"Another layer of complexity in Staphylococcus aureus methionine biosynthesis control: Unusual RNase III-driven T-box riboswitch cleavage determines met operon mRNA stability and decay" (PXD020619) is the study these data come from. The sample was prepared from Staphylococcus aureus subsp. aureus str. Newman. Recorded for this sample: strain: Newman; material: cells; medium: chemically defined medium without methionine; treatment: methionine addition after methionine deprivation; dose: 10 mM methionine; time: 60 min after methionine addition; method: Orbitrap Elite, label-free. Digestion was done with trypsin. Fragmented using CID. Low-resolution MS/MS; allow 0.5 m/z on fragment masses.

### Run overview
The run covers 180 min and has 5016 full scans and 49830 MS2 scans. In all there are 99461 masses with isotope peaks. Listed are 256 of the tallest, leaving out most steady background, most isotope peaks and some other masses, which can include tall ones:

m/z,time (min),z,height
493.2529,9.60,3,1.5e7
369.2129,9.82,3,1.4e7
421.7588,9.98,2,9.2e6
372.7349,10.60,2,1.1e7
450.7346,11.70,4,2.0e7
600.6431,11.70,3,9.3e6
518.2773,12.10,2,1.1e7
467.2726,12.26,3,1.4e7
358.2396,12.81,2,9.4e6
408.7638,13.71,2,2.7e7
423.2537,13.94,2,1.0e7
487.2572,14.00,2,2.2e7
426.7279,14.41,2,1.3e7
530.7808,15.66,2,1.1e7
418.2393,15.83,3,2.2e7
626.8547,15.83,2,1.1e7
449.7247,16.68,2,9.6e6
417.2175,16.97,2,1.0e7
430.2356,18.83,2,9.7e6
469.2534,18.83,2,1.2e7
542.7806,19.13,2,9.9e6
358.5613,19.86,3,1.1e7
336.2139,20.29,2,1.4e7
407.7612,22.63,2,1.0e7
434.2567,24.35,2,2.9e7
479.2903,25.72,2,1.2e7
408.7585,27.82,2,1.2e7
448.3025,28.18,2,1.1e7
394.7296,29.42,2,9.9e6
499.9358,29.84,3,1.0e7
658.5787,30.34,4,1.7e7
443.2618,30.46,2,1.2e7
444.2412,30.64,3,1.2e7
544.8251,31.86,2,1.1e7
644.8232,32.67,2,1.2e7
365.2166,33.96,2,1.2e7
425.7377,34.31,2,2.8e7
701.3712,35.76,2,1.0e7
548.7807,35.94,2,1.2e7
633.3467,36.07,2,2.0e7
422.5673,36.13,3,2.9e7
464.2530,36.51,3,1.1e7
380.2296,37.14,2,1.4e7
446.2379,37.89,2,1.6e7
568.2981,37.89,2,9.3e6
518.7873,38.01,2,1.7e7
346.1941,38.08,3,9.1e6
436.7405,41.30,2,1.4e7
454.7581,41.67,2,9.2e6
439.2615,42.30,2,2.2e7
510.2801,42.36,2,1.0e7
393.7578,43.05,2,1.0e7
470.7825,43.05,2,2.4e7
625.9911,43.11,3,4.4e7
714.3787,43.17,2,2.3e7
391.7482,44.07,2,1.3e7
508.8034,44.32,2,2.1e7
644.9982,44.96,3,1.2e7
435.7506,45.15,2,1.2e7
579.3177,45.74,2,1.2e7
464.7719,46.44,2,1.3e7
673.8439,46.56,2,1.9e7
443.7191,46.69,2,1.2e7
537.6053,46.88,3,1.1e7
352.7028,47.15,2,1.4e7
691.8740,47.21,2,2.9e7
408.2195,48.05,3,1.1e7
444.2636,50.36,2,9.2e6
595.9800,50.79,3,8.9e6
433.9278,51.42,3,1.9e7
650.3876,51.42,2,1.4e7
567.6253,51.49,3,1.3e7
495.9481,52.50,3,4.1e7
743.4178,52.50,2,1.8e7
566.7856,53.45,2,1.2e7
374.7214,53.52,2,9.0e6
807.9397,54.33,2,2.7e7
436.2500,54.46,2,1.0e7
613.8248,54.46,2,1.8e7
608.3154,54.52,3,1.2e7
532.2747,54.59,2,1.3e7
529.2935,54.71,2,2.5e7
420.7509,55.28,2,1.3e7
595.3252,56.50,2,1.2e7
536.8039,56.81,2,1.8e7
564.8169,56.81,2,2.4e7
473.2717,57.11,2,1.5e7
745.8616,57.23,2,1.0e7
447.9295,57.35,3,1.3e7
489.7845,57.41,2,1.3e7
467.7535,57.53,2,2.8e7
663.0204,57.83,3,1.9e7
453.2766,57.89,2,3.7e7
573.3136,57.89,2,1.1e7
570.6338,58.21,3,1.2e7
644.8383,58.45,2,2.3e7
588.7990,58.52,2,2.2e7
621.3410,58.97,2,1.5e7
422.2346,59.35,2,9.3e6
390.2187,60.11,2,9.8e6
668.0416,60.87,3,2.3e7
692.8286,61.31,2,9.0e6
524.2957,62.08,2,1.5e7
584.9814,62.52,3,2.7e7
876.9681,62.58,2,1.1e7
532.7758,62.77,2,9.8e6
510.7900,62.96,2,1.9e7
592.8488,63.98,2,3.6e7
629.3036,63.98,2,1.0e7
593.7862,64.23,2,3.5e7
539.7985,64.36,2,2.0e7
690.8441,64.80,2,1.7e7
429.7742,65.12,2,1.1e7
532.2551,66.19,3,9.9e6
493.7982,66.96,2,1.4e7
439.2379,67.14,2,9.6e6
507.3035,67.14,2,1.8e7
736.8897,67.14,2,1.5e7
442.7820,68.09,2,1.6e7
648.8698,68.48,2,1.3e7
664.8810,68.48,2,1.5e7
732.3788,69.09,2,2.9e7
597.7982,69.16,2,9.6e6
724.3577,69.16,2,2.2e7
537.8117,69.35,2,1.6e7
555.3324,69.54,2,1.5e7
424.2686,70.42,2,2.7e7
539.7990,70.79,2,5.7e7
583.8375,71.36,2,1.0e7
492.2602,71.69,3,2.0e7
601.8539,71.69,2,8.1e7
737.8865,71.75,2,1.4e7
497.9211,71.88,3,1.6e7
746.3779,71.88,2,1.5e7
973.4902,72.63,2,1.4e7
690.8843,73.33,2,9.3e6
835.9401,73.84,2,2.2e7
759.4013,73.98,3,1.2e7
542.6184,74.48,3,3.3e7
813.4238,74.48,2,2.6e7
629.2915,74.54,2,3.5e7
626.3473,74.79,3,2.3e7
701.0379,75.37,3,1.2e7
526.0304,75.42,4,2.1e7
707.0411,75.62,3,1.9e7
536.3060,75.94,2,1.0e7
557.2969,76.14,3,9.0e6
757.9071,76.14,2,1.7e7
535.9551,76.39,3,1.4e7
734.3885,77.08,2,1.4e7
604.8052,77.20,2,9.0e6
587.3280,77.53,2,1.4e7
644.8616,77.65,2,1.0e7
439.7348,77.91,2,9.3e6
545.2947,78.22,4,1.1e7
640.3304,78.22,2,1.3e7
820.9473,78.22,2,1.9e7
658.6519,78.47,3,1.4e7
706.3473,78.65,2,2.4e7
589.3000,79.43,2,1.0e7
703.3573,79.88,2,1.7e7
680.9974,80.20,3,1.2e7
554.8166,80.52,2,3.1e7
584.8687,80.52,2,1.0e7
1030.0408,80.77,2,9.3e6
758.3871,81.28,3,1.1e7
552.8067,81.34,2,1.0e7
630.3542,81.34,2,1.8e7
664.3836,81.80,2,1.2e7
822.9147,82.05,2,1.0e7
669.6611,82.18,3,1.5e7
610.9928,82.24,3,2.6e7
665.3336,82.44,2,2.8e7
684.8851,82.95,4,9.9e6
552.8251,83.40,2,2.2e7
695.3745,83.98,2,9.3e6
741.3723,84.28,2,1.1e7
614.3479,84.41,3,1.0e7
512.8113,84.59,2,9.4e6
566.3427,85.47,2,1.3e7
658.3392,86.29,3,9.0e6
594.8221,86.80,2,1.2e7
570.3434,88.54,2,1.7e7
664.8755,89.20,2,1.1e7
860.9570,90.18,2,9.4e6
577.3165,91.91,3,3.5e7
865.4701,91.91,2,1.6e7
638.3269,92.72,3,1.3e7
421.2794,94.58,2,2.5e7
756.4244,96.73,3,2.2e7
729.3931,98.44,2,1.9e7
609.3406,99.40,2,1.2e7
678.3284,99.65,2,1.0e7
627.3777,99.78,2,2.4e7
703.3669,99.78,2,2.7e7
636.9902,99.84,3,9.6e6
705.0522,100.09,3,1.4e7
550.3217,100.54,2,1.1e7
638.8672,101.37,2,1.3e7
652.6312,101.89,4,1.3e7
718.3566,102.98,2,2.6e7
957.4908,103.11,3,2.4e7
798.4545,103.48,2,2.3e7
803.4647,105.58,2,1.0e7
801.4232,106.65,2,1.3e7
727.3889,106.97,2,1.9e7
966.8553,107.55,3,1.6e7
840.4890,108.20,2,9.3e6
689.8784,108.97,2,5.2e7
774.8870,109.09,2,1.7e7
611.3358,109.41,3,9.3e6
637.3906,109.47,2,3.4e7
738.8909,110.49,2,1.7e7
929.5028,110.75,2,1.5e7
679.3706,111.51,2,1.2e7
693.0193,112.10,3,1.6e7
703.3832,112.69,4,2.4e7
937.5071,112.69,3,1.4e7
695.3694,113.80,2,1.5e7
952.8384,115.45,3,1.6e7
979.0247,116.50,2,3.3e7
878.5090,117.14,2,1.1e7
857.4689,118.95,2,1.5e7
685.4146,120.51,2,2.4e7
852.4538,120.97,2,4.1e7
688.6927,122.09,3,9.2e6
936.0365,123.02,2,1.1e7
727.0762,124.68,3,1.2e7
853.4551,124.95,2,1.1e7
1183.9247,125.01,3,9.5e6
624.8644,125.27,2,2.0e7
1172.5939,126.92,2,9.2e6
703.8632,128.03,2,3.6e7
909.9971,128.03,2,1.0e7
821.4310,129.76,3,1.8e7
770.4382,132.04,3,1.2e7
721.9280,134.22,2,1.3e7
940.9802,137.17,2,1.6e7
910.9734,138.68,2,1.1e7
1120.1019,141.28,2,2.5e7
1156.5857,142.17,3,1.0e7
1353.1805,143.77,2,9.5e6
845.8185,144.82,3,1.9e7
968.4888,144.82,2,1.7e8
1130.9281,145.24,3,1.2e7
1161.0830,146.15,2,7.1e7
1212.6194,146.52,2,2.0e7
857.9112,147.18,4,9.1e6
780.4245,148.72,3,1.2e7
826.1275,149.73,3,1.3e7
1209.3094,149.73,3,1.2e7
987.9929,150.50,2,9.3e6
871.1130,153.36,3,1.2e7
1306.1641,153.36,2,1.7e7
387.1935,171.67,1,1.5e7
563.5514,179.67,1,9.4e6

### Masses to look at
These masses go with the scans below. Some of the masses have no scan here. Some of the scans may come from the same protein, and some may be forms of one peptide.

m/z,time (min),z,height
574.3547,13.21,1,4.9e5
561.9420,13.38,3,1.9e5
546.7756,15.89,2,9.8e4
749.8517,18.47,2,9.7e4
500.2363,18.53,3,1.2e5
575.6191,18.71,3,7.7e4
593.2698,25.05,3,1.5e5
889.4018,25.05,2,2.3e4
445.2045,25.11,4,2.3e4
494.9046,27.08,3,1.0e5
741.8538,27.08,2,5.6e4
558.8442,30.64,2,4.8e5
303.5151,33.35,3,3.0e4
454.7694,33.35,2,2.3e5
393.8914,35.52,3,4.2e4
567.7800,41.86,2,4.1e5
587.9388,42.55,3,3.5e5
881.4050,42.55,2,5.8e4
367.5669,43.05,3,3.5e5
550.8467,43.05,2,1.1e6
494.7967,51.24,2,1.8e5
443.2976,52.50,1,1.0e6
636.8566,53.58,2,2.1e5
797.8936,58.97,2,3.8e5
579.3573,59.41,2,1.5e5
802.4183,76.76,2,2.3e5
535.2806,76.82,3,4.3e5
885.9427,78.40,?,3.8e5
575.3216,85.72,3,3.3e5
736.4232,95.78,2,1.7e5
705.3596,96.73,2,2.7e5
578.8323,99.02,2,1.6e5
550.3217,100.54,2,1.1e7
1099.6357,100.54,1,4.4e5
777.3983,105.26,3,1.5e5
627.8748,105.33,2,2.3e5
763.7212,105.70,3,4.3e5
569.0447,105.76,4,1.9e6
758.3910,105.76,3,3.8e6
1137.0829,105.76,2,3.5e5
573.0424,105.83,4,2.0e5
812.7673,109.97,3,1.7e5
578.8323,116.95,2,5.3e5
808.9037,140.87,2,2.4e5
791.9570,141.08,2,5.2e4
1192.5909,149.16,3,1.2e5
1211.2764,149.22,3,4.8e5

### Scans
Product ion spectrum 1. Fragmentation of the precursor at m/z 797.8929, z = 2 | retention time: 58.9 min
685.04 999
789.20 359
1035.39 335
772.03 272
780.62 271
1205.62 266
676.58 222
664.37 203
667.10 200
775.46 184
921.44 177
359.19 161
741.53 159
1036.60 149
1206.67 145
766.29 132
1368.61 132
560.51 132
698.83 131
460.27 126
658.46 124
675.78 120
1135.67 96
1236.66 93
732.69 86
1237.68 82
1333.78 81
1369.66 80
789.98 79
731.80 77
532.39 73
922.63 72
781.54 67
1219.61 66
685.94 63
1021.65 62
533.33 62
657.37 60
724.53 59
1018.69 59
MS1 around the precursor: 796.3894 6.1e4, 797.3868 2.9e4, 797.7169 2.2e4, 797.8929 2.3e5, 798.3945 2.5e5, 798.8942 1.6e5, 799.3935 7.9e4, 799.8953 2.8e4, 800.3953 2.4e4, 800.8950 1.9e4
Rank 1: ILYGLNEQGM(ox)TPDK (very strong)
Identified fragments: 359.19 y3 +PDK, 460.27 y4 +T, 664.37 y6 +GM(ox), 921.44 y8 +EQ, 1035.39 y9 +N, 1205.62 y11 +GL, 1368.61 y12 +Y, 685.04 y12++, 741.53 y13++ +L, 560.51 b5, 1135.67 b10, 1236.66 b11 +T, 1333.78 b12 +P, 657.37 b6-NH3, 1219.61 b11-NH3, 532.39 a5, 775.46 a7 or y7-NH3, 789.20 parent-H2O++, 922.63 y8 isotope, 1206.67 y11 isotope, 1237.68 b11 isotope, 1369.66 y12 isotope

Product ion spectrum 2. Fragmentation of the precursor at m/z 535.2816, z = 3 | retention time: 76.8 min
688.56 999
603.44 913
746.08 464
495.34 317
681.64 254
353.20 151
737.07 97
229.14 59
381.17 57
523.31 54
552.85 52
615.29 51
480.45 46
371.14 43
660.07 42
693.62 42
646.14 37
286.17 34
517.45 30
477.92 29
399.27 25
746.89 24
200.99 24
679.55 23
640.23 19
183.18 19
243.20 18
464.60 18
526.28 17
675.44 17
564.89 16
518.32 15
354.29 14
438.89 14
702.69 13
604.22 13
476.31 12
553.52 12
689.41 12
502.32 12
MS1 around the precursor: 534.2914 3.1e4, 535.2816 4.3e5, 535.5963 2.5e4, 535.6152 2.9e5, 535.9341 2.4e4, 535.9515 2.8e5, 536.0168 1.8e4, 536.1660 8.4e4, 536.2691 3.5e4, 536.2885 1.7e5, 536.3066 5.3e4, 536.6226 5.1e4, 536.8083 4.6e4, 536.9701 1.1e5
Rank 1: IDGITDLRDETSLR (very strong)
Identified fragments: 495.34 y8++, 552.85 y9++ +D, 603.44 y10++ +T, 660.07 y11++ +I, 688.56 y12++ +G, 746.08 y13++ +D, 229.14 b2 +ID, 286.17 b3 +G, 399.27 b4 +I, 679.55 y12-H2O++, 737.07 y13-H2O++, 381.17 b4-H2O

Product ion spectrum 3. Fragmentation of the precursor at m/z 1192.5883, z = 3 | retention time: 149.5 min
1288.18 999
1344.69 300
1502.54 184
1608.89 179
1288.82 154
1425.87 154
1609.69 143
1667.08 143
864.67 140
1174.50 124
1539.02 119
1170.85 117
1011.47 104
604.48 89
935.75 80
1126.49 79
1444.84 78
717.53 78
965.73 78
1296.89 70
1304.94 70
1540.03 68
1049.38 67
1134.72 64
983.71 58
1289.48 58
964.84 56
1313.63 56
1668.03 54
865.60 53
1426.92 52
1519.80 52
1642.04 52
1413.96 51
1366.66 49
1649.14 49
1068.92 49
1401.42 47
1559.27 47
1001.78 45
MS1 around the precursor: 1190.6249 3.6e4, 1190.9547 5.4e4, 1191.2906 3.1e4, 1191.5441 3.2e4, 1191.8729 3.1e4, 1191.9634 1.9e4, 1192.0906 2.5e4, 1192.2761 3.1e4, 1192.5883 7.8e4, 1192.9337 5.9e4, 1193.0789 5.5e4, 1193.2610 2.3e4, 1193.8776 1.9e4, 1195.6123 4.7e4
Rank 1: ATDATIDSLLPLLDDGDILIDGGNTN(deam)YQDTIRR (very weak); or ATDATIDSLLPLLDDGDILIDGGN(deam)TNYQDTIRR (very weak); or ATDATIDSLLPLLDDGDILIDGGNTNYQ(deam)DTIRR (very weak)
These differ only in where the modification sits.
Identified fragments for the first candidate: 1011.47 y18++, 1068.92 y19++ +D, 1126.49 y20++ +D, 1288.18 y23++ +PLL, 1344.69 y24++ +L, 1401.42 y25++ +L, 1444.84 y26++ +S, 1502.54 y27++ +D, 1174.50 y21-H2O++ or y21-NH3++

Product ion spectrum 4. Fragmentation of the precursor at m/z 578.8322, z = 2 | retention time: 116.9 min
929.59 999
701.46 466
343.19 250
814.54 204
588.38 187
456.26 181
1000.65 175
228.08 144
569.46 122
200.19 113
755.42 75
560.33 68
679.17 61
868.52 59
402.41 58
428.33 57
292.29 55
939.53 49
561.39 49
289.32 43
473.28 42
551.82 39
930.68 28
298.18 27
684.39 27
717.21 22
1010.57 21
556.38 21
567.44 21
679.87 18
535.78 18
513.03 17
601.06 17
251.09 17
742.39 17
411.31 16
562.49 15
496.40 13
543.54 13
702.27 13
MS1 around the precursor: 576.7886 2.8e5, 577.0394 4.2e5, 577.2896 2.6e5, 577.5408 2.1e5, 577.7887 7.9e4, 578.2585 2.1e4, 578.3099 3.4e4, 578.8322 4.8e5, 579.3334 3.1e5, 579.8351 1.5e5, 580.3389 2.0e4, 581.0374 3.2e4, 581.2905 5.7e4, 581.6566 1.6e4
Rank 1: (cam)-VADILDAIAAK (strong)
Identified fragments: 289.32 y3 +AAK, 402.41 y4 +I, 473.28 y5 +A, 588.38 y6 +D, 701.46 y7 +L, 814.54 y8 +I, 929.59 y9 +D, 1000.65 y10 +A, 228.08 b2 +(cam)-VA, 343.19 b3 +D, 456.26 b4 +I, 569.46 b5 +L, 755.42 b7 +DA, 868.52 b8 +I, 939.53 b9 +A, 1010.57 b10 +A, 428.33 a4, 200.19 a2 or y2-H2O, 702.27 y7 isotope, 930.68 y9 isotope

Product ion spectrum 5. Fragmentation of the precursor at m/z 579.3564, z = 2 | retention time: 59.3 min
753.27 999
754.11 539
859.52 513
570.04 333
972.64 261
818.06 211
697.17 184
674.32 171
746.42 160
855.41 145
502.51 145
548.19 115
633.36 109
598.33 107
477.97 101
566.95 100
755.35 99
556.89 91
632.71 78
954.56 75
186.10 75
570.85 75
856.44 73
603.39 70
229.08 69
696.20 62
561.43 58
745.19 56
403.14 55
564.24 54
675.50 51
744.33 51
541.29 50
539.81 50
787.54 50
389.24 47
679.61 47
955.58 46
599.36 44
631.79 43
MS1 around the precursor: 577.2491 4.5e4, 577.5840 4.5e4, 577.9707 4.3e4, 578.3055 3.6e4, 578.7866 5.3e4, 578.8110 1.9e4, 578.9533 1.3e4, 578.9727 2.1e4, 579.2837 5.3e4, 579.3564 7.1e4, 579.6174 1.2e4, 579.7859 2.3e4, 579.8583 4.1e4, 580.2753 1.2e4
Rank 1: (cam)-KILLMVQAGK (moderate); or K(cam)ILLMVQAGK (very weak)
These differ only in where the modification sits.
Identified fragments for the first candidate: 403.14 y4, 633.36 y6 +MV, 746.42 y7 +L, 859.52 y8 +L, 972.64 y9 +I, 954.56 b8, 477.97 b8++, 570.04 parent-H2O++

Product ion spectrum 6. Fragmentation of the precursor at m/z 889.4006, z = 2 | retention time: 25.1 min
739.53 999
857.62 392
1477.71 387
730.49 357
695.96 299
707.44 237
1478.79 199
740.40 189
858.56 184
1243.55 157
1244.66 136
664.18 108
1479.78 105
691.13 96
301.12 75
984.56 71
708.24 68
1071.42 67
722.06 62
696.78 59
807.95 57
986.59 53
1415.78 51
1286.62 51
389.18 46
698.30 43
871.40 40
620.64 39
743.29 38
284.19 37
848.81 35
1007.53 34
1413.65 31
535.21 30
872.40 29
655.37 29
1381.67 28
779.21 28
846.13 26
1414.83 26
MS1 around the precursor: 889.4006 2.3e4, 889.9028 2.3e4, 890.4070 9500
Rank 1: YHPHGDSSIYEAM(ox)VR (very strong)
Identified fragments: 984.56 y8, 1071.42 y9 +S, 1243.55 y11 +GD, 691.13 y12++ +H, 1477.71 y13 +P, 739.53 y13++, 807.95 y14++ +H, 301.12 b2 +YH, 535.21 b4 +PH, 707.44 b6 +GD, 1286.62 b11, 730.49 y13-H2O++, 1244.66 y11 isotope, 1478.79 y13 isotope

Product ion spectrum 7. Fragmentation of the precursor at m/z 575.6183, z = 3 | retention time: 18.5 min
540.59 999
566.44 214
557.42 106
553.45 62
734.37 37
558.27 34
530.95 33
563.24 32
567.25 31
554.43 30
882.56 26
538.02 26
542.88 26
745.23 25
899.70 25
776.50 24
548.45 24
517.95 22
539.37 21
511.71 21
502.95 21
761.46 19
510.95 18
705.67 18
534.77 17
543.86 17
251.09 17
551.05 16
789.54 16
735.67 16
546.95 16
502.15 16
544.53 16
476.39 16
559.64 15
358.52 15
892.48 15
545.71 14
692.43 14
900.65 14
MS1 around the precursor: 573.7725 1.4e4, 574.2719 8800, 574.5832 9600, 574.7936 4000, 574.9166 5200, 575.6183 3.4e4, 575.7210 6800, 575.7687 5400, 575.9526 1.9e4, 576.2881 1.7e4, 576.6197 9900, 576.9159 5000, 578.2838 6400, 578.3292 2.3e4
Rank 1: SSEKTDLMVEESK(cam)GK (very weak); or (cam)-SSEKTDLMVEESKGK (very weak); or SSEKTDLMVE(cam)ESKGK (very weak)
These differ only in where the modification sits.
Identified fragments for the first candidate: 734.37 y6, 539.37 y9++ +LMV, 540.59 y14-H2O+++

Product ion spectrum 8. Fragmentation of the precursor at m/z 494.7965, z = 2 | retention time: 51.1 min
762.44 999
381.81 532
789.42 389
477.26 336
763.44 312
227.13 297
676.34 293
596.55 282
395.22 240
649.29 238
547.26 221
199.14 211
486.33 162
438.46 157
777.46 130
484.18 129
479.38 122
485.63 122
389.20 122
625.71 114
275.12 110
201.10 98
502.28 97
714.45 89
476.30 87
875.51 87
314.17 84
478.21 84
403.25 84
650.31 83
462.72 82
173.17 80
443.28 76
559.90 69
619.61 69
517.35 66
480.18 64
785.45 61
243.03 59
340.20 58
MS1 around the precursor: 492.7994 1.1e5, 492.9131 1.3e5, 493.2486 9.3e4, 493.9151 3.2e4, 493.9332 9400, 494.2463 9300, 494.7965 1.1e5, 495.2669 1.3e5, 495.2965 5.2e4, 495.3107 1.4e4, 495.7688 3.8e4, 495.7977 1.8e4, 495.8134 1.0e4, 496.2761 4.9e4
Rank 1: ILLM(ox)VQAGK (very strong)
Identified fragments: 275.12 y3 +AGK, 403.25 y4 +Q, 502.28 y5 +V, 649.29 y6 +M(ox), 762.44 y7 +L, 381.81 y7++, 875.51 y8 +L, 438.46 y8++, 227.13 b2 +IL, 340.20 b3 +L, 714.45 b6 +M(ox)VQ, 785.45 b7 +A, 199.14 a2, 485.63 parent-H2O++, 650.31 y6 isotope, 763.44 y7 isotope

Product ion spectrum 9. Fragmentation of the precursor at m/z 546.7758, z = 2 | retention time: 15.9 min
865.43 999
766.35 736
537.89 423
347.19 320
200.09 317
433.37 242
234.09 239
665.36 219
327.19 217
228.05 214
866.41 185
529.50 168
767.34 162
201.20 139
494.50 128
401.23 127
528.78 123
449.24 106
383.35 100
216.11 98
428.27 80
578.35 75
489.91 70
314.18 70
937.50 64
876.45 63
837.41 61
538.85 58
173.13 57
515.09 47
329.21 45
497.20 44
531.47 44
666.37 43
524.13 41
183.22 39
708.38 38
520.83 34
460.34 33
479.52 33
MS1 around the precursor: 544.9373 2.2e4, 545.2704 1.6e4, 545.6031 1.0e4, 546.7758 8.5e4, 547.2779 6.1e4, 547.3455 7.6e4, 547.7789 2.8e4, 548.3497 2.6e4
Rank 1: NIVTSEGVHH (very strong)
Identified fragments: 449.24 y4, 578.35 y5 +E, 665.36 y6 +S, 766.35 y7 +T, 865.43 y8 +V, 433.37 y8++, 489.91 y9++ +I, 228.05 b2 +NI, 327.19 b3 +V, 428.27 b4 +T, 937.50 b9, 497.20 b5-H2O, 200.09 a2, 537.89 parent-H2O++, 666.37 y6 isotope, 767.34 y7 isotope, 866.41 y8 isotope

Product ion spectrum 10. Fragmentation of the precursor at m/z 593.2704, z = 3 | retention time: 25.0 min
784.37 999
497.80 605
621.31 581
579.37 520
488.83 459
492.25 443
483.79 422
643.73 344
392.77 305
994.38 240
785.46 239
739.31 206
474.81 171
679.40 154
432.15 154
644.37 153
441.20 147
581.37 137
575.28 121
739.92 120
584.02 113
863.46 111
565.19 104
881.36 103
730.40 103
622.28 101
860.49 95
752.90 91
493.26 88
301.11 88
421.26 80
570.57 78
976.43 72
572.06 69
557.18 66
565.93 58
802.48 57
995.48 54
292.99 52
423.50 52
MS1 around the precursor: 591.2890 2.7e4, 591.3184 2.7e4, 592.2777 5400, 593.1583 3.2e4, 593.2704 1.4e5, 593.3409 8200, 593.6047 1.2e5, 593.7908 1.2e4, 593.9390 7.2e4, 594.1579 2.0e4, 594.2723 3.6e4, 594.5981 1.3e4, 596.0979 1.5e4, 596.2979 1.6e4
Rank 1: YHPHGDSSIYEAM(ox)VR (very strong)
Identified fragments: 421.26 y3 +M(ox)VR, 492.25 y4 +A, 621.31 y5 +E, 784.37 y6 +Y, 392.77 y6++, 739.31 y13++, 301.11 b2 +YH, 881.36 b8, 441.20 b8++, 994.38 b9 +I, 497.80 b9++, 579.37 b10++ +Y, 643.73 b11++ +E, 679.40 b12++ +A, 752.90 b13++ +M(ox), 802.48 b14++ +V, 483.79 y8-H2O++, 730.40 y13-H2O++, 432.15 b8-H2O++, 976.43 b9-H2O, 488.83 b9-H2O++, 493.26 y4 isotope, 785.46 y6 isotope, 995.48 b9 isotope

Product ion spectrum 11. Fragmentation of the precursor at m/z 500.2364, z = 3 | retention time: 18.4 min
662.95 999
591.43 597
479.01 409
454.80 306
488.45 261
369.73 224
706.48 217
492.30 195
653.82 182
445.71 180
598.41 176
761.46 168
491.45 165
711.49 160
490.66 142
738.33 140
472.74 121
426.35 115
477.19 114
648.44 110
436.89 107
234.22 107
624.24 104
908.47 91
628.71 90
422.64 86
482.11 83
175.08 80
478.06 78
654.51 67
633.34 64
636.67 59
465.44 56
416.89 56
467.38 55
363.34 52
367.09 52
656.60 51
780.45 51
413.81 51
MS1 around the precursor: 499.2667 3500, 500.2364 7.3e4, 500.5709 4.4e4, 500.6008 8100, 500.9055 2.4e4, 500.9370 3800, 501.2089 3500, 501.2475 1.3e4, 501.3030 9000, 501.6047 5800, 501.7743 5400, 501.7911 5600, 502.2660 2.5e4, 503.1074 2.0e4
Rank 1: SSEKTDLM(ox)VEESK (very strong)
Identified fragments: 234.22 y2 +SK, 363.34 y3 +E, 492.30 y4 +E, 591.43 y5 +V, 738.33 y6 +M(ox), 369.73 y6++, 426.35 y7++ +L, 598.41 y10++ +KTD, 662.95 y11++ +E, 706.48 y12++ +S, 175.08 b2 +SS, 648.44 b6, 761.46 b7 +L, 908.47 b8 +M(ox), 454.80 b8++, 633.34 b11++ +VEE

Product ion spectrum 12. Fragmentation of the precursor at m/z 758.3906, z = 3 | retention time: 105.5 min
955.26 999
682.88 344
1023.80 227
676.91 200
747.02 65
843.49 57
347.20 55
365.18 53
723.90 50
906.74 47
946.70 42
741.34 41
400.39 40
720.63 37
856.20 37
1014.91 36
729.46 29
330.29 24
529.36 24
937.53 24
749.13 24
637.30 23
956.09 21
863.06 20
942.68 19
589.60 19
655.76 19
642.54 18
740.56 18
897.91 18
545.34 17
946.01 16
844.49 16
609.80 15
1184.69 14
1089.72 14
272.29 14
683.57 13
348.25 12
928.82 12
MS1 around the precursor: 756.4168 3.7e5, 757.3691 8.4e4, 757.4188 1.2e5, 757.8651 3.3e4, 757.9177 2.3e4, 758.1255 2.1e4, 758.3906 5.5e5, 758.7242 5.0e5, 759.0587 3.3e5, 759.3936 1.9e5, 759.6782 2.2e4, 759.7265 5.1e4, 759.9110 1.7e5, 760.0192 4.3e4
Rank 1: NIHPTYSLEEFVNSLEKPR (very strong)
Identified fragments: 400.39 y3 +KPR, 529.36 y4 +E, 729.46 y6 +SL, 843.49 y7 +N, 1089.72 y9 +FV, 856.20 y14++, 906.74 y15++ +T, 955.26 y16++ +P, 1023.80 y17++ +H, 682.88 y17+++, 720.63 y18+++ +I, 365.18 b3 +NIH, 1184.69 b10, 937.53 b16++, 676.91 y17-H2O+++, 347.20 b3-H2O, 844.49 y7 isotope

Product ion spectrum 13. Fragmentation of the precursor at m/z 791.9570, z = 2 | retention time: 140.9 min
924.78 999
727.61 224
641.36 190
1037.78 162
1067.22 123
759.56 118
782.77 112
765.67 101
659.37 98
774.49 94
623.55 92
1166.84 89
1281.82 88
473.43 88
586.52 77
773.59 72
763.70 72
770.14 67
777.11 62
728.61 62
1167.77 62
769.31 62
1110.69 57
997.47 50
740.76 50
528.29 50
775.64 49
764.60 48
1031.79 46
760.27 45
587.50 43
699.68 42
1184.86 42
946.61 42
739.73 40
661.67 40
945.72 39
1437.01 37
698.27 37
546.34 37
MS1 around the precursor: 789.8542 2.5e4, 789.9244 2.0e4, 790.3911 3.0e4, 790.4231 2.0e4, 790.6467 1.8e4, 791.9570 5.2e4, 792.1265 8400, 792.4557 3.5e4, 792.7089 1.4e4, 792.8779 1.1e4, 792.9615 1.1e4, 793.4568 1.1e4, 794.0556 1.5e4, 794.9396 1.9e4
Rank 1: TSIDELPQLLNVLK (very strong)
Identified fragments: 473.43 y4, 586.52 y5 +L, 699.68 y6 +L, 924.78 y8 +PQ, 1037.78 y9 +L, 1166.84 y10 +E, 1281.82 y11 +D, 546.34 b5, 659.37 b6 +L, 1110.69 b10, 1437.01 b13 +NVL, 528.29 b5-H2O, 641.36 b6-H2O, 782.77 parent-H2O++, 1167.77 y10 isotope

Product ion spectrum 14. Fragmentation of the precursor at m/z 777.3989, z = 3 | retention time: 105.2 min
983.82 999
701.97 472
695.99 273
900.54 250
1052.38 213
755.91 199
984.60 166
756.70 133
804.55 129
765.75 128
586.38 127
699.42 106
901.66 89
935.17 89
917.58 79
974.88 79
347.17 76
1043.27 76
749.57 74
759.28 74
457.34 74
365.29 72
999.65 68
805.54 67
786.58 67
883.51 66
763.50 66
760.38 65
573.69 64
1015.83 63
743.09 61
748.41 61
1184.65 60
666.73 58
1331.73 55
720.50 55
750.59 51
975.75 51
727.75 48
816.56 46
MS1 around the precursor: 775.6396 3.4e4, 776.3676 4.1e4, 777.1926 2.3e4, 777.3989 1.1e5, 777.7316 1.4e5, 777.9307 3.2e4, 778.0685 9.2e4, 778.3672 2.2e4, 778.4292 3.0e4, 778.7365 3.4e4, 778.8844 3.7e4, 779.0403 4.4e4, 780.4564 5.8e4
Compared with scan 12, the neutral mass is about 57.02 Da heavier. Shared peaks include that scan's b3 and b10. Moved by the same mass, divided by the ion's charge: that scan's y3 to 457.34, y4 to 586.38, y6 to 786.58, y7 to 900.54, y15++ to 935.17.
Rank 1: NIHPTYSLEEFVNSLEK(cam)PR (moderate)
Identified fragments: 457.34 y3 +K(cam)PR, 586.38 y4 +E, 699.42 y5 +L, 786.58 y6 +S, 900.54 y7 +N, 999.65 y8 +V, 935.17 y15++, 983.82 y16++ +P, 1052.38 y17++ +H, 701.97 y17+++, 365.29 b3 +NIH, 1184.65 b10, 1331.73 b11 +F, 816.56 b14++ +VNS, 883.51 y7-NH3, 347.17 b3-H2O, 901.66 y7 isotope

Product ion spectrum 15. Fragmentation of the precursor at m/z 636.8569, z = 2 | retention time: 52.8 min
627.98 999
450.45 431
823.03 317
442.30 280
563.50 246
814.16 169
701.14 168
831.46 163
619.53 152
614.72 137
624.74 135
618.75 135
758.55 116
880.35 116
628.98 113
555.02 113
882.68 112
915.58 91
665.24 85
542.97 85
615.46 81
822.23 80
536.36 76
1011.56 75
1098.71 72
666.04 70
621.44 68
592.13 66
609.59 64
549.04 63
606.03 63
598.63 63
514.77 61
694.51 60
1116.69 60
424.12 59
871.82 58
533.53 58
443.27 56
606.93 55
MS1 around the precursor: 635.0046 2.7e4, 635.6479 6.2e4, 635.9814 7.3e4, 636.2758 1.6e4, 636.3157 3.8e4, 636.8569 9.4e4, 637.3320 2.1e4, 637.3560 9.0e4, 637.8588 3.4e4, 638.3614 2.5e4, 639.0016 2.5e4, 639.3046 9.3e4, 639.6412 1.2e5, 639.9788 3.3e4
Rank 1: FPESTLRPLGR (very strong)
Identified fragments: 442.30 y4, 450.45 y8++, 514.77 y9++ +E, 563.50 y10++ +P, 831.46 b7, 1098.71 b10 +PLG, 694.51 y6-NH3, 1011.56 y9-NH3, 627.98 parent-H2O++

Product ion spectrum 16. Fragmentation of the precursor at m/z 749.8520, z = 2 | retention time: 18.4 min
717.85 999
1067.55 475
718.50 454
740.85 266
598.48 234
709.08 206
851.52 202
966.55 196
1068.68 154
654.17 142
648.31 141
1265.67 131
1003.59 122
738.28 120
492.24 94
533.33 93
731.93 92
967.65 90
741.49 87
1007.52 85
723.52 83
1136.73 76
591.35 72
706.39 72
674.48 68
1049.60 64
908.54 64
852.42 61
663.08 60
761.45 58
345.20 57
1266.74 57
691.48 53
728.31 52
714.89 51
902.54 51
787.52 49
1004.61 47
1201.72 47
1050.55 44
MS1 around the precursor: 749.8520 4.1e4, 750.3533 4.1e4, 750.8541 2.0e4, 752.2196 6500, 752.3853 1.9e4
The same neutral mass as scan 11, in a different charge state and at about the same time. Shared peaks include that scan's b7, b8, y4, y5, y6, y10++, y11++ and y12++.
Rank 1: SSEKTDLM(ox)VEESK (very strong)
Identified fragments: 492.24 y4, 591.35 y5 +V, 738.28 y6 +M(ox), 851.52 y7 +L, 966.55 y8 +D, 1067.55 y9 +T, 598.48 y10++ +K, 663.08 y11++ +E, 706.39 y12++ +S, 533.33 b5, 648.31 b6 +D, 761.45 b7 +L, 908.54 b8 +M(ox), 1007.52 b9 +V, 1136.73 b10 +E, 1265.67 b11 +E, 345.20 y3-H2O, 1049.60 y9-H2O, 740.85 parent-H2O++, 852.42 y7 isotope, 967.65 y8 isotope, 1068.68 y9 isotope, 1266.74 b11 isotope

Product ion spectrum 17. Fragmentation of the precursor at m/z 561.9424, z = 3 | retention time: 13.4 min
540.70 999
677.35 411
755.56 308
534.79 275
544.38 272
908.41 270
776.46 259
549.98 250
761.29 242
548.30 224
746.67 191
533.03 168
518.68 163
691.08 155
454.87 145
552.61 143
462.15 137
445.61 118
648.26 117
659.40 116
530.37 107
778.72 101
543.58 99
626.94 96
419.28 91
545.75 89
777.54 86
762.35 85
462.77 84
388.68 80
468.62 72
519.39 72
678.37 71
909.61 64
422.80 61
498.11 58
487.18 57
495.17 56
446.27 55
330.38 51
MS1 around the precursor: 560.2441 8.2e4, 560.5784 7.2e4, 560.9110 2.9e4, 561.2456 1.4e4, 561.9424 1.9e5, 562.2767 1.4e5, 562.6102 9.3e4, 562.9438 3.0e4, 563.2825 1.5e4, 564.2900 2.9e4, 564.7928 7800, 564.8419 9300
Relative to scan 16, this peptide measures about 185.12 Da heavier. Shared peaks include that scan's b6, b7 and b8. Moved by the same mass, divided by the ion's charge: scan 16's y4 to 677.35 (y6 here), y5 to 776.46 (y7 here), y10++ to 691.08 (y12++ here), y11++ to 755.56 (y13++ here).
Rank 1: SSEKTDLM(ox)VEESKGK (very strong)
Identified fragments: 419.28 y4, 548.30 y5 +E, 677.35 y6 +E, 776.46 y7 +V, 388.68 y7++, 462.15 y8++ +M(ox), 518.68 y9++ +L, 626.94 y11++ +TD, 691.08 y12++ +K, 755.56 y13++ +E, 648.26 b6, 761.29 b7 +L, 908.41 b8 +M(ox), 454.87 b8++, 495.17 b9-H2O++, 678.37 y6 isotope, 762.35 b7 isotope, 777.54 y7 isotope, 909.61 b8 isotope

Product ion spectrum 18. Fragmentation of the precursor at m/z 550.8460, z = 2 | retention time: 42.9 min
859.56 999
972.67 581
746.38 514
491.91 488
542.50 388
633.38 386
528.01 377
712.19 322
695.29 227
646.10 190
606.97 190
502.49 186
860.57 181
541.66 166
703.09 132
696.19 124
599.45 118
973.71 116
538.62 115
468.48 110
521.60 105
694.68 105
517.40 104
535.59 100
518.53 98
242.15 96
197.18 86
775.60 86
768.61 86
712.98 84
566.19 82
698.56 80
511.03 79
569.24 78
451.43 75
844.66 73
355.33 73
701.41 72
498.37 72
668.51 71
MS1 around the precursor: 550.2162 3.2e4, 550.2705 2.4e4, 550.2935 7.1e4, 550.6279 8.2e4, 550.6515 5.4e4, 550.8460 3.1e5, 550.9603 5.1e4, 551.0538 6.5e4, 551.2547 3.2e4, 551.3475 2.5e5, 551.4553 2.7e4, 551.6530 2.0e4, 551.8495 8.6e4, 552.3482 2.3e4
Rank 1: KILLMVQAGK (very strong)
Identified fragments: 502.49 y5, 633.38 y6 +M, 746.38 y7 +L, 859.56 y8 +L, 972.67 y9 +I, 242.15 b2 +KI, 355.33 b3 +L, 468.48 b4 +L, 599.45 b5 +M, 698.56 b6 +V, 451.43 b4-NH3, 860.57 y8 isotope, 973.71 y9 isotope

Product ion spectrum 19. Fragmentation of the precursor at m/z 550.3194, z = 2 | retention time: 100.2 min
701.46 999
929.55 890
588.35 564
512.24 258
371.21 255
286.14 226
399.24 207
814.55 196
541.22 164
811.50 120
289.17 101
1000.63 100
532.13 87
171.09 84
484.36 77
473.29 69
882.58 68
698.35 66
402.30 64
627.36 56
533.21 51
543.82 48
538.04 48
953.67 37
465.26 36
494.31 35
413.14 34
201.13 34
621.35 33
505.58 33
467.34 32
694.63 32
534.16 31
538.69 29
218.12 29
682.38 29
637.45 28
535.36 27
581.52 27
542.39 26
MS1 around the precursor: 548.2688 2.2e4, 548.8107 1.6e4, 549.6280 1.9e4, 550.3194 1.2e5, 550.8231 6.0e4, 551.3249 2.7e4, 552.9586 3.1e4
Against scan 4, this peptide measures about 57.03 Da lighter. Shared peaks include that scan's y3, y4, y5, y6, y7, y8, y9 and y10. Shifted by that mass: scan 4's b2 to 171.09, b3 to 286.14, b4 to 399.24, b5 to 512.24, b7 to 698.35.
Rank 1: VADILDAIAAK (very strong)
Identified fragments: 218.12 y2 +AK, 289.17 y3 +A, 402.30 y4 +I, 473.29 y5 +A, 588.35 y6 +D, 701.46 y7 +L, 814.55 y8 +I, 929.55 y9 +D, 465.26 y9++, 1000.63 y10 +A, 171.09 b2 +VA, 286.14 b3 +D, 399.24 b4 +I, 512.24 b5 +L, 627.36 b6 +D, 698.35 b7 +A, 811.50 b8 +I, 882.58 b9 +A, 953.67 b10 +A, 201.13 y2-NH3, 494.31 b5-H2O, 371.21 a4, 484.36 a5, 541.22 parent-H2O++

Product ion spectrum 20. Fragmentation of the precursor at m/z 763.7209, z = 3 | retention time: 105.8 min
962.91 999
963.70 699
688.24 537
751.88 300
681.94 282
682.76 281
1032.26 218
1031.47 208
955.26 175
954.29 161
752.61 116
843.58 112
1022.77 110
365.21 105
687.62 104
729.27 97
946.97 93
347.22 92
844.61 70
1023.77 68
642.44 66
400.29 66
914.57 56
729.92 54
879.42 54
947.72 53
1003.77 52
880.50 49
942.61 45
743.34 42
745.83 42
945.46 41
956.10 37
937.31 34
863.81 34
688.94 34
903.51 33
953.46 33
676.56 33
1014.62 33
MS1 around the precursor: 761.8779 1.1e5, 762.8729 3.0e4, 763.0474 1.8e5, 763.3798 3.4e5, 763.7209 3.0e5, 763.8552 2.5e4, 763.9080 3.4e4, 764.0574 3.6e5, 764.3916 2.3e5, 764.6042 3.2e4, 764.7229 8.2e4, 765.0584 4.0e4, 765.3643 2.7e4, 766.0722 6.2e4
Rank 1: no peptide assigned

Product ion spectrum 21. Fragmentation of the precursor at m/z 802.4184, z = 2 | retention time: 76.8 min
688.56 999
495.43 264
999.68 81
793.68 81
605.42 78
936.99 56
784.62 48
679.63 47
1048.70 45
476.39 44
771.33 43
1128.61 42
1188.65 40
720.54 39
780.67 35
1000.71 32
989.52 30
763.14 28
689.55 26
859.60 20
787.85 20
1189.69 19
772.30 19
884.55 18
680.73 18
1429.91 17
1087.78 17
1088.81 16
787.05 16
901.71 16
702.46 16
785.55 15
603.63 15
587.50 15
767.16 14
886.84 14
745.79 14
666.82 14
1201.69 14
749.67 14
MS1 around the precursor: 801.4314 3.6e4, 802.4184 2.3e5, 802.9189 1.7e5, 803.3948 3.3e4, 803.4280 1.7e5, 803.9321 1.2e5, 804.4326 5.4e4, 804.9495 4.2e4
Rank 1: IDGITDLRDETSLR (very strong)
Identified fragments: 476.39 y4, 605.42 y5 +E, 720.54 y6 +D, 989.52 y8 +LR, 495.43 y8++, 688.56 y12++, 884.55 b8, 999.68 b9 +D, 1128.61 b10 +E, 859.60 y7-NH3, 1188.65 y10-NH3, 679.63 y12-H2O++, 793.68 parent-H2O++, 1000.71 b9 isotope, 1189.69 y10-NH3 isotope

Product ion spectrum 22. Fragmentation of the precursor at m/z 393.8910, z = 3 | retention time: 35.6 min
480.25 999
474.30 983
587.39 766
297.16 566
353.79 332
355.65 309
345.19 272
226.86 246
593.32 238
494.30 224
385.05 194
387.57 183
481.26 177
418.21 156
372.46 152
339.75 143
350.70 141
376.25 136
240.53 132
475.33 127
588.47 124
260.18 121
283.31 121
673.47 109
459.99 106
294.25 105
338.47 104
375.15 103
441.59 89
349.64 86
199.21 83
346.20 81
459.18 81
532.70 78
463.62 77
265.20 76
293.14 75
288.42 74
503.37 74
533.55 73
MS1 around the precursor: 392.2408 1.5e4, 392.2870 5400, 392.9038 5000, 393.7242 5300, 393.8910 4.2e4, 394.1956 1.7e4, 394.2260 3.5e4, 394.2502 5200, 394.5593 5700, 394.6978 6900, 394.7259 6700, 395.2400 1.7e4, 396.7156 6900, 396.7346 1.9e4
Rank 1: DRAHILEGLR (very strong)
Identified fragments: 345.19 y3 +GLR, 474.30 y4 +E, 587.39 y5 +L, 294.25 y5++, 350.70 y6++ +I, 532.70 y9++ +RAH, 355.65 y9+++, 480.25 b4, 593.32 b5 +I, 297.16 b5++, 353.79 b6++ +L, 418.21 b7++ +E, 503.37 b9++ +GL, 494.30 b9-H2O++, 475.33 y4 isotope, 481.26 b4 isotope, 588.47 y5 isotope

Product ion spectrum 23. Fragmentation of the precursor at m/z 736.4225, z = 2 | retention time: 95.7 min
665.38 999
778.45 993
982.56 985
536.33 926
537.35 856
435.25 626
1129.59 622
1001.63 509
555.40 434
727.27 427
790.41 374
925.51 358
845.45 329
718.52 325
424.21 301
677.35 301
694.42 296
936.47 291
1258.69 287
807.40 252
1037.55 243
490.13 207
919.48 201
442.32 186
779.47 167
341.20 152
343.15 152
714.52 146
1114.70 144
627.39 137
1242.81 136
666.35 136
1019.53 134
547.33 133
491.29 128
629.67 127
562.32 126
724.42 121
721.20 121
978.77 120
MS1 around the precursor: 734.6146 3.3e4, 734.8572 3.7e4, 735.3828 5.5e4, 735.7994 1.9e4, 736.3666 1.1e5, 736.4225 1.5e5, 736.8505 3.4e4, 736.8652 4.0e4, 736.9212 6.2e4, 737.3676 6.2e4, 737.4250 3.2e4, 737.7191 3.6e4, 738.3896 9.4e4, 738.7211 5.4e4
Rank 1: TQQIGVIGLAVM(cam)GK (very weak); or TQQIGVIGLAVMGK(cam) (very weak)
These differ only in where the modification sits.
Identified fragments for the first candidate: 562.32 y5, 845.45 y8 +IGL, 1001.63 y10 +GV, 1114.70 y11 +I, 1242.81 y12 +Q, 627.39 b6, 341.20 b3-NH3, 727.27 parent-H2O++

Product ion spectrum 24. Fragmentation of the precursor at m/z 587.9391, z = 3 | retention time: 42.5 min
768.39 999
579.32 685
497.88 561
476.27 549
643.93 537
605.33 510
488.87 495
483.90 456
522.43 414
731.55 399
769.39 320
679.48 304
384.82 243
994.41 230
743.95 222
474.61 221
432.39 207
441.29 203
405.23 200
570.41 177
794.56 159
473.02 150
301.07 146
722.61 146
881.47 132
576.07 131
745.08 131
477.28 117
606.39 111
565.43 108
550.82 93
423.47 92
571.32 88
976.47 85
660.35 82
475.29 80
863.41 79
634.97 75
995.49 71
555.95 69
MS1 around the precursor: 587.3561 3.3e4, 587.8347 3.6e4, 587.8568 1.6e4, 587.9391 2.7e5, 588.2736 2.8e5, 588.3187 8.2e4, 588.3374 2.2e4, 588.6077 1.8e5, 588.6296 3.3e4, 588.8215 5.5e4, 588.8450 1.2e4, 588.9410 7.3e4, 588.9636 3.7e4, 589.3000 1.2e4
Against scan 10, this peptide measures about 15.99 Da lighter. The peaks in common include scan 10's b2, b9, b9++, b10++, b11++ and b12++. Moved by the same mass, divided by the ion's charge: scan 10's b14++ to 794.56, y3 to 405.23, y4 to 476.27, y5 to 605.33, y6 to 768.39.
Rank 1: YHPHGDSSIYEAMVR (very strong)
Identified fragments: 405.23 y3 +MVR, 476.27 y4 +A, 605.33 y5 +E, 768.39 y6 +Y, 384.82 y6++, 881.47 y7 +I, 731.55 y13++, 301.07 b2 +YH, 994.41 b9, 497.88 b9++, 579.32 b10++ +Y, 643.93 b11++ +E, 679.48 b12++ +A, 794.56 b14++ +MV, 976.47 b9-H2O, 488.87 b9-H2O++, 570.41 b10-H2O++, 634.97 b11-H2O++, 432.39 b8-H2O++ or y7-H2O++, 441.29 y7++ or b8++, 477.28 y4 isotope, 606.39 y5 isotope, 769.39 y6 isotope, 995.49 b9 isotope

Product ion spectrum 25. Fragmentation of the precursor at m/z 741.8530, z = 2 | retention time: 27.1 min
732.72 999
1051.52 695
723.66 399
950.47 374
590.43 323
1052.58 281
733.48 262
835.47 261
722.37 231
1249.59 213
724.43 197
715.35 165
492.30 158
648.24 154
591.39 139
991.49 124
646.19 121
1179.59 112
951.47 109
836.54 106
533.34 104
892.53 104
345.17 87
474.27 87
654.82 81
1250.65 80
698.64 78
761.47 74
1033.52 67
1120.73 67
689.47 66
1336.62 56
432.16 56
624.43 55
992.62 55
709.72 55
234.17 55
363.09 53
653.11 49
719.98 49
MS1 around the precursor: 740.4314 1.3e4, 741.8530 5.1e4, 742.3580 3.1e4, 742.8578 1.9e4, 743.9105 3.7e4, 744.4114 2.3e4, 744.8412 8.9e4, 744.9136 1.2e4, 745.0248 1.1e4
Relative to scan 11, this peptide measures about 16.00 Da lighter. Shared peaks include that scan's b6, b7, y2, y3 and y4. Shifted by that mass, divided by the ion's charge: that scan's b8 to 892.53, y6 to 722.37, y10++ to 590.43, y11++ to 654.82, y12++ to 698.64.
Rank 1: SSEKTDLMVEESK (very strong)
Identified fragments: 234.17 y2 +SK, 363.09 y3 +E, 492.30 y4 +E, 722.37 y6 +MV, 835.47 y7 +L, 950.47 y8 +D, 1051.52 y9 +T, 1179.59 y10 +K, 590.43 y10++, 654.82 y11++ +E, 698.64 y12++ +S, 432.16 b4, 533.34 b5 +T, 648.24 b6 +D, 761.47 b7 +L, 892.53 b8 +M, 991.49 b9 +V, 1120.73 b10 +E, 1249.59 b11 +E, 1336.62 b12 +S, 345.17 y3-H2O, 474.27 y4-H2O, 1033.52 y9-H2O, 689.47 y12-H2O++, 732.72 parent-H2O++, 836.54 y7 isotope, 951.47 y8 isotope, 992.62 b9 isotope, 1052.58 y9 isotope, 1250.65 b11 isotope

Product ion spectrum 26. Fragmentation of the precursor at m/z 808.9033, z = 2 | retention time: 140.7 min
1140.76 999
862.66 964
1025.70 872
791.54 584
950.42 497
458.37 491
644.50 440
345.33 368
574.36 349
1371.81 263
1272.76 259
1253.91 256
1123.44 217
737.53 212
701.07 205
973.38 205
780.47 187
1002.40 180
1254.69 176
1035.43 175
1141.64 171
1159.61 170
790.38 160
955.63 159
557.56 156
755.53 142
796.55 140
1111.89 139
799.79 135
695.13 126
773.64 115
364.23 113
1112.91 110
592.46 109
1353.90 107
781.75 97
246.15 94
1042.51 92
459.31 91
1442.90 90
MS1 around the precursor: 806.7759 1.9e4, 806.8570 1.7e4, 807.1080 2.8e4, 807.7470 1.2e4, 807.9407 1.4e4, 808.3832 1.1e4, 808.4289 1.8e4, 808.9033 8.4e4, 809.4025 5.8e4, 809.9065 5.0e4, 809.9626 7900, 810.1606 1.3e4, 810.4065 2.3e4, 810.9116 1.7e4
Rank 1: ESFLDYAM(ox)SVIVAR (very strong)
Identified fragments: 345.33 y3 +VAR, 458.37 y4 +I, 557.56 y5 +V, 644.50 y6 +S, 791.54 y7 +M(ox), 862.66 y8 +A, 1025.70 y9 +Y, 1140.76 y10 +D, 1253.91 y11 +L, 701.07 y12++ +F, 364.23 b3 +ESF, 592.46 b5 +LD, 755.53 b6 +Y, 1159.61 b10, 1272.76 b11 +I, 1371.81 b12 +V, 1442.90 b13 +A, 773.64 y7-H2O, 574.36 b5-H2O, 737.53 b6-H2O, 955.63 b8-H2O, 1042.51 b9-H2O

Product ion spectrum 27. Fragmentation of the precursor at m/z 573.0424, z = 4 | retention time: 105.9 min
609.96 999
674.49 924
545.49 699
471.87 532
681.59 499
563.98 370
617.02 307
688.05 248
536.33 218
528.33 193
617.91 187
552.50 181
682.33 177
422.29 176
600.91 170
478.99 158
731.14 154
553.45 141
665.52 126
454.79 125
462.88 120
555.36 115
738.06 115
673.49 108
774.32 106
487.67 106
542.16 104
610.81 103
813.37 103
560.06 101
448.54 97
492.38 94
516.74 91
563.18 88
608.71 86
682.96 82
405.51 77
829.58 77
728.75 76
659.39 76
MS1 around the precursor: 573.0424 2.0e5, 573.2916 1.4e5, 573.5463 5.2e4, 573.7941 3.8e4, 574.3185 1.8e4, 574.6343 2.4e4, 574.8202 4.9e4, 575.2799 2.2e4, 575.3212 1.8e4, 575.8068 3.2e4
Rank 1: no reliable match

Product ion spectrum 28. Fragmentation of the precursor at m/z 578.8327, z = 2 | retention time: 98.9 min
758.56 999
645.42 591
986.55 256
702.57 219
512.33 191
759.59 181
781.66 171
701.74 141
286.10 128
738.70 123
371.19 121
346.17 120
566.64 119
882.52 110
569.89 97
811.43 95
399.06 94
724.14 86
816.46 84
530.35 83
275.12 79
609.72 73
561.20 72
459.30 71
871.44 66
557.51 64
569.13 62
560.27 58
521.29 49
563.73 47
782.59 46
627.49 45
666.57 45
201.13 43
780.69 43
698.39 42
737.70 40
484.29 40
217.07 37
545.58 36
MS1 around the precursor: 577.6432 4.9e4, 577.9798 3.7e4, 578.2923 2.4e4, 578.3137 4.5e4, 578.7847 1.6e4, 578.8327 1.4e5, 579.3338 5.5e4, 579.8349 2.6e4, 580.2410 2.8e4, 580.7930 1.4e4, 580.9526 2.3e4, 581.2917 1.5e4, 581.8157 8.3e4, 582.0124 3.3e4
Rank 1: no confident match

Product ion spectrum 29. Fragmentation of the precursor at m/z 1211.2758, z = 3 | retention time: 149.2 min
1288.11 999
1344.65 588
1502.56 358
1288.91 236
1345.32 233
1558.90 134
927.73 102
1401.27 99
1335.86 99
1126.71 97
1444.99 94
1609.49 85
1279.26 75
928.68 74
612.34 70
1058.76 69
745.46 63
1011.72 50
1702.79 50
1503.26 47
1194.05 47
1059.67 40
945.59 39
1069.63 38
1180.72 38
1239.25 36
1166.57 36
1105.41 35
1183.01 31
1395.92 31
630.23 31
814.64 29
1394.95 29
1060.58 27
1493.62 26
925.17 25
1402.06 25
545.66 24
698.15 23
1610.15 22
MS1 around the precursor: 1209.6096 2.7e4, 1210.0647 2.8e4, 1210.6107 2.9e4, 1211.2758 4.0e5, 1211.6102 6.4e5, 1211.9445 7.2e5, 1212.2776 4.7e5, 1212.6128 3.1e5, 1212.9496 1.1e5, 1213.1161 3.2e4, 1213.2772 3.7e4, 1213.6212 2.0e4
Rank 1: (cam)-ATDATIDSLLPLLDDGDILIDGGNTNYQDTIRR (very weak)
Identified fragments: 1166.57 y9, 1394.95 y12 +GGN, 698.15 y12++, 925.17 y16++, 1183.01 y21++, 1239.25 y22++ +L, 1288.11 y23++ +P, 1344.65 y24++ +L, 630.23 b6, 745.46 b7 +D, 945.59 b9 +SL, 1058.76 b10 +L, 612.34 b6-H2O, 927.73 b9-H2O, 928.68 b9-H2O isotope, 1059.67 b10 isotope, 1395.92 y12 isotope

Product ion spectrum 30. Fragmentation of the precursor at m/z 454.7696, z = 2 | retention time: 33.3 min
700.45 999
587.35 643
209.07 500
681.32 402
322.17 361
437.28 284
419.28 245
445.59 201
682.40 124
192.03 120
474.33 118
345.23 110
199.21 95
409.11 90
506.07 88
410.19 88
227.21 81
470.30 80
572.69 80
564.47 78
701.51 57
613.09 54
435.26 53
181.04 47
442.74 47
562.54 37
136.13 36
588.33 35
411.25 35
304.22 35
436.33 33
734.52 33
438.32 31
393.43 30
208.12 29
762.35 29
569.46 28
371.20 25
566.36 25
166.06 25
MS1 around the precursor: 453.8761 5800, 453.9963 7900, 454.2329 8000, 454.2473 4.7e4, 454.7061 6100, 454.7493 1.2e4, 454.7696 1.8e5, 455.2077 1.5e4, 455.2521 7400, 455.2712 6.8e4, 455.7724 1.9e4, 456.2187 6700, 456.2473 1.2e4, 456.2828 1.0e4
Compared with scan 22, the neutral mass is about 271.13 Da lighter. The peaks in common include scan 22's y3, y4 and y5. Shifted by that mass: scan 22's b4 to 209.07 (b2 here), b5 to 322.17 (b3 here).
Rank 1: AHILEGLR (very strong)
Identified fragments: 345.23 y3 +GLR, 474.33 y4 +E, 587.35 y5 +L, 700.45 y6 +I, 419.28 y7++ +H, 209.07 b2 +AH, 322.17 b3 +I, 435.26 b4 +L, 734.52 b7 +EGL, 569.46 y5-H2O, 192.03 b2-NH3, 304.22 b3-H2O, 181.04 a2, 445.59 parent-H2O++, 588.33 y5 isotope, 701.51 y6 isotope

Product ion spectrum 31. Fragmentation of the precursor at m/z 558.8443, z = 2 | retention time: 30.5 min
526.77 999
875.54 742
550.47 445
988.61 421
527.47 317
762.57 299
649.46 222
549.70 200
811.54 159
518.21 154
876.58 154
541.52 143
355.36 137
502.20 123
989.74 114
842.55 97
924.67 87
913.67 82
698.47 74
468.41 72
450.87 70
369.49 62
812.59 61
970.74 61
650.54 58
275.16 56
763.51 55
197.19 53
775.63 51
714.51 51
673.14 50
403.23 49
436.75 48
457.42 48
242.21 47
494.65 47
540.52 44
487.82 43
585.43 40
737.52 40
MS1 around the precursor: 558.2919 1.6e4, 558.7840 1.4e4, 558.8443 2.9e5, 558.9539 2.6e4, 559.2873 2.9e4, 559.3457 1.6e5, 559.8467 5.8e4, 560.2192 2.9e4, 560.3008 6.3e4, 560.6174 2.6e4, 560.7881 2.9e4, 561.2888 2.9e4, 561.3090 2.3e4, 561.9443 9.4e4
Compared with scan 18, the neutral mass is about 16.00 Da heavier. Recurring here: scan 18's b2, b3, b4 and y5. Shifted by that mass: that scan's b6 to 714.51, y6 to 649.46, y7 to 762.57, y8 to 875.54, y9 to 988.61.
Rank 1: KILLM(ox)VQAGK (very strong)
Identified fragments: 275.16 y3 +AGK, 403.23 y4 +Q, 502.20 y5 +V, 649.46 y6 +M(ox), 762.57 y7 +L, 875.54 y8 +L, 988.61 y9 +I, 242.21 b2 +KI, 355.36 b3 +L, 468.41 b4 +L, 714.51 b6 +M(ox)V, 842.55 b7 +Q, 913.67 b8 +A, 549.70 parent-H2O++, 650.54 y6 isotope, 763.51 y7 isotope, 876.58 y8 isotope, 989.74 y9 isotope

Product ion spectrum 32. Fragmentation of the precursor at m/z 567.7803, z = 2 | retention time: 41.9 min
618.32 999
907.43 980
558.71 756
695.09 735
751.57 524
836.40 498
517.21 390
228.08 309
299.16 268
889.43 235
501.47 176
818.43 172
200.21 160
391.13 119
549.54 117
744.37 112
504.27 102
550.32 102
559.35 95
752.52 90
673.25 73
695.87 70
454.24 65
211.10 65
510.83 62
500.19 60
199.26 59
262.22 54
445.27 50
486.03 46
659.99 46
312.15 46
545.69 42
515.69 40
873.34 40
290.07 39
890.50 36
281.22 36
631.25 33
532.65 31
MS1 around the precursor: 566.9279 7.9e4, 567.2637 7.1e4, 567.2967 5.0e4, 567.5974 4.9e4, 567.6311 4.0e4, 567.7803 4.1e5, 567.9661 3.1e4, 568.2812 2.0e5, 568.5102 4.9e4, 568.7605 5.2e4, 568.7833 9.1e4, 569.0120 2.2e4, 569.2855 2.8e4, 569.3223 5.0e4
Rank 1: NLAW(diox)NIESR (strong)
Identified fragments: 262.22 y2 +SR, 391.13 y3 +E, 504.27 y4 +I, 618.32 y5 +N, 836.40 y6 +W(diox), 907.43 y7 +A, 454.24 y7++, 510.83 y8++ +L, 228.08 b2 +NL, 299.16 b3 +A, 517.21 b4 +W(diox), 631.25 b5 +N, 744.37 b6 +I, 873.34 b7 +E, 818.43 y6-H2O, 889.43 y7-H2O, 445.27 y7-H2O++, 211.10 b2-NH3, 281.22 b3-H2O, 500.19 b4-NH3, 200.21 a2, 558.71 parent-H2O++, 890.50 y7-H2O isotope

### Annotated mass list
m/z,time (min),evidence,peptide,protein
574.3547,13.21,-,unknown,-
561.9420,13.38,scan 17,SSEKTDLM(ox)VEESKGK,gnd
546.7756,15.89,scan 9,NIVTSEGVHH,capM
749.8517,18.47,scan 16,SSEKTDLM(ox)VEESK,gnd
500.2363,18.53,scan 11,SSEKTDLM(ox)VEESK,gnd
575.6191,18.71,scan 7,SSEKTDLMVEESK(cam)GK (only a guess),"gnd, if the peptide is right"
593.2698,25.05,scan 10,YHPHGDSSIYEAM(ox)VR,gyrA
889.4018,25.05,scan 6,YHPHGDSSIYEAM(ox)VR,gyrA
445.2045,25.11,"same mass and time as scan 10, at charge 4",YHPHGDSSIYEAM(ox)VR,gyrA
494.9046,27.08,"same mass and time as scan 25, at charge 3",SSEKTDLMVEESK,gnd
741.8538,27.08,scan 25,SSEKTDLMVEESK,gnd
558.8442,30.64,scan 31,KILLM(ox)VQAGK,gnd
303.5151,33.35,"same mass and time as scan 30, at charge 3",AHILEGLR,gyrA
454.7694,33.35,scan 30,AHILEGLR,gyrA
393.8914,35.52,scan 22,DRAHILEGLR,gyrA
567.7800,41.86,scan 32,NLAW(diox)NIESR,gnd
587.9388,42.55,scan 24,YHPHGDSSIYEAMVR,gyrA
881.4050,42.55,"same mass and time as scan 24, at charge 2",YHPHGDSSIYEAMVR,gyrA
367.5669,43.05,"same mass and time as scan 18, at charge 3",KILLMVQAGK,gnd
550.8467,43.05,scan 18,KILLMVQAGK,gnd
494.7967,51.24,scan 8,ILLM(ox)VQAGK,gnd
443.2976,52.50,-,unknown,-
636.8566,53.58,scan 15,FPESTLRPLGR,gyrA
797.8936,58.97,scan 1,ILYGLNEQGM(ox)TPDK,gyrA
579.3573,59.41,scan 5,(cam)-KILLMVQAGK (site uncertain),gnd
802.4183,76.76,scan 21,IDGITDLRDETSLR,gyrA
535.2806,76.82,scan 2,IDGITDLRDETSLR,gyrA
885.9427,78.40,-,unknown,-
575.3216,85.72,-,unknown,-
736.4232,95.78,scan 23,TQQIGVIGLAVM(cam)GK (only a guess),"gnd, if the peptide is right"
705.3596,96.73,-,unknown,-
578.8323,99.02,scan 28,unknown,-
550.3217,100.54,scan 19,VADILDAIAAK,gnd
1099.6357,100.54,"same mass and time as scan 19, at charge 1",VADILDAIAAK,gnd
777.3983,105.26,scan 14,NIHPTYSLEEFVNSLEK(cam)PR (uncertain),"gnd, if the peptide is right"
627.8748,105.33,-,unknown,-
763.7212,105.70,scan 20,unknown,-
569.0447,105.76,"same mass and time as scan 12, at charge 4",NIHPTYSLEEFVNSLEKPR,gnd
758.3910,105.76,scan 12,NIHPTYSLEEFVNSLEKPR,gnd
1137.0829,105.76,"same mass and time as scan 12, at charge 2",NIHPTYSLEEFVNSLEKPR,gnd
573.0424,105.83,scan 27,unknown,-
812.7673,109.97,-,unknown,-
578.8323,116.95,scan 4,(cam)-VADILDAIAAK,gnd
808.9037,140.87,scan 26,ESFLDYAM(ox)SVIVAR,gyrA
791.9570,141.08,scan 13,TSIDELPQLLNVLK,capM
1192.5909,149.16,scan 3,ATDATIDSLLPLLDDGDILIDGGNTN(deam)YQDTIRR (only a guess),"gnd, if the peptide is right"
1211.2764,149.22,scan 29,(cam)-ATDATIDSLLPLLDDGDILIDGGNTNYQDTIRR (only a guess),"gnd, if the peptide is right"

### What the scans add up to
- Scans 1, 2, 6, 10, 15, 21, 22, 24, 26 and 30: 7 peptides of DNA gyrase subunit A (gyrA, P20831). These scans cover residues 20-33, 49-62, 78-92, 286-299, 376-385 and 675-685 of its 889 residues.
- Scans 4, 5, 8, 11, 12, 16, 17, 18, 19, 25, 31 and 32: 7 peptides of 6-phosphogluconate dehydrogenase, decarboxylating (gnd, P63334). These scans cover residues 16-24, 34-77 and 151-161 of its 468 residues. Scans 3, 7, 14, 23 and 29 may belong here too.
- Scans 9 and 13: 2 peptides of Capsular polysaccharide biosynthesis protein CapM (capM, A0A0H3K671). These scans cover residues 86-99 and 176-185 of its 185 residues.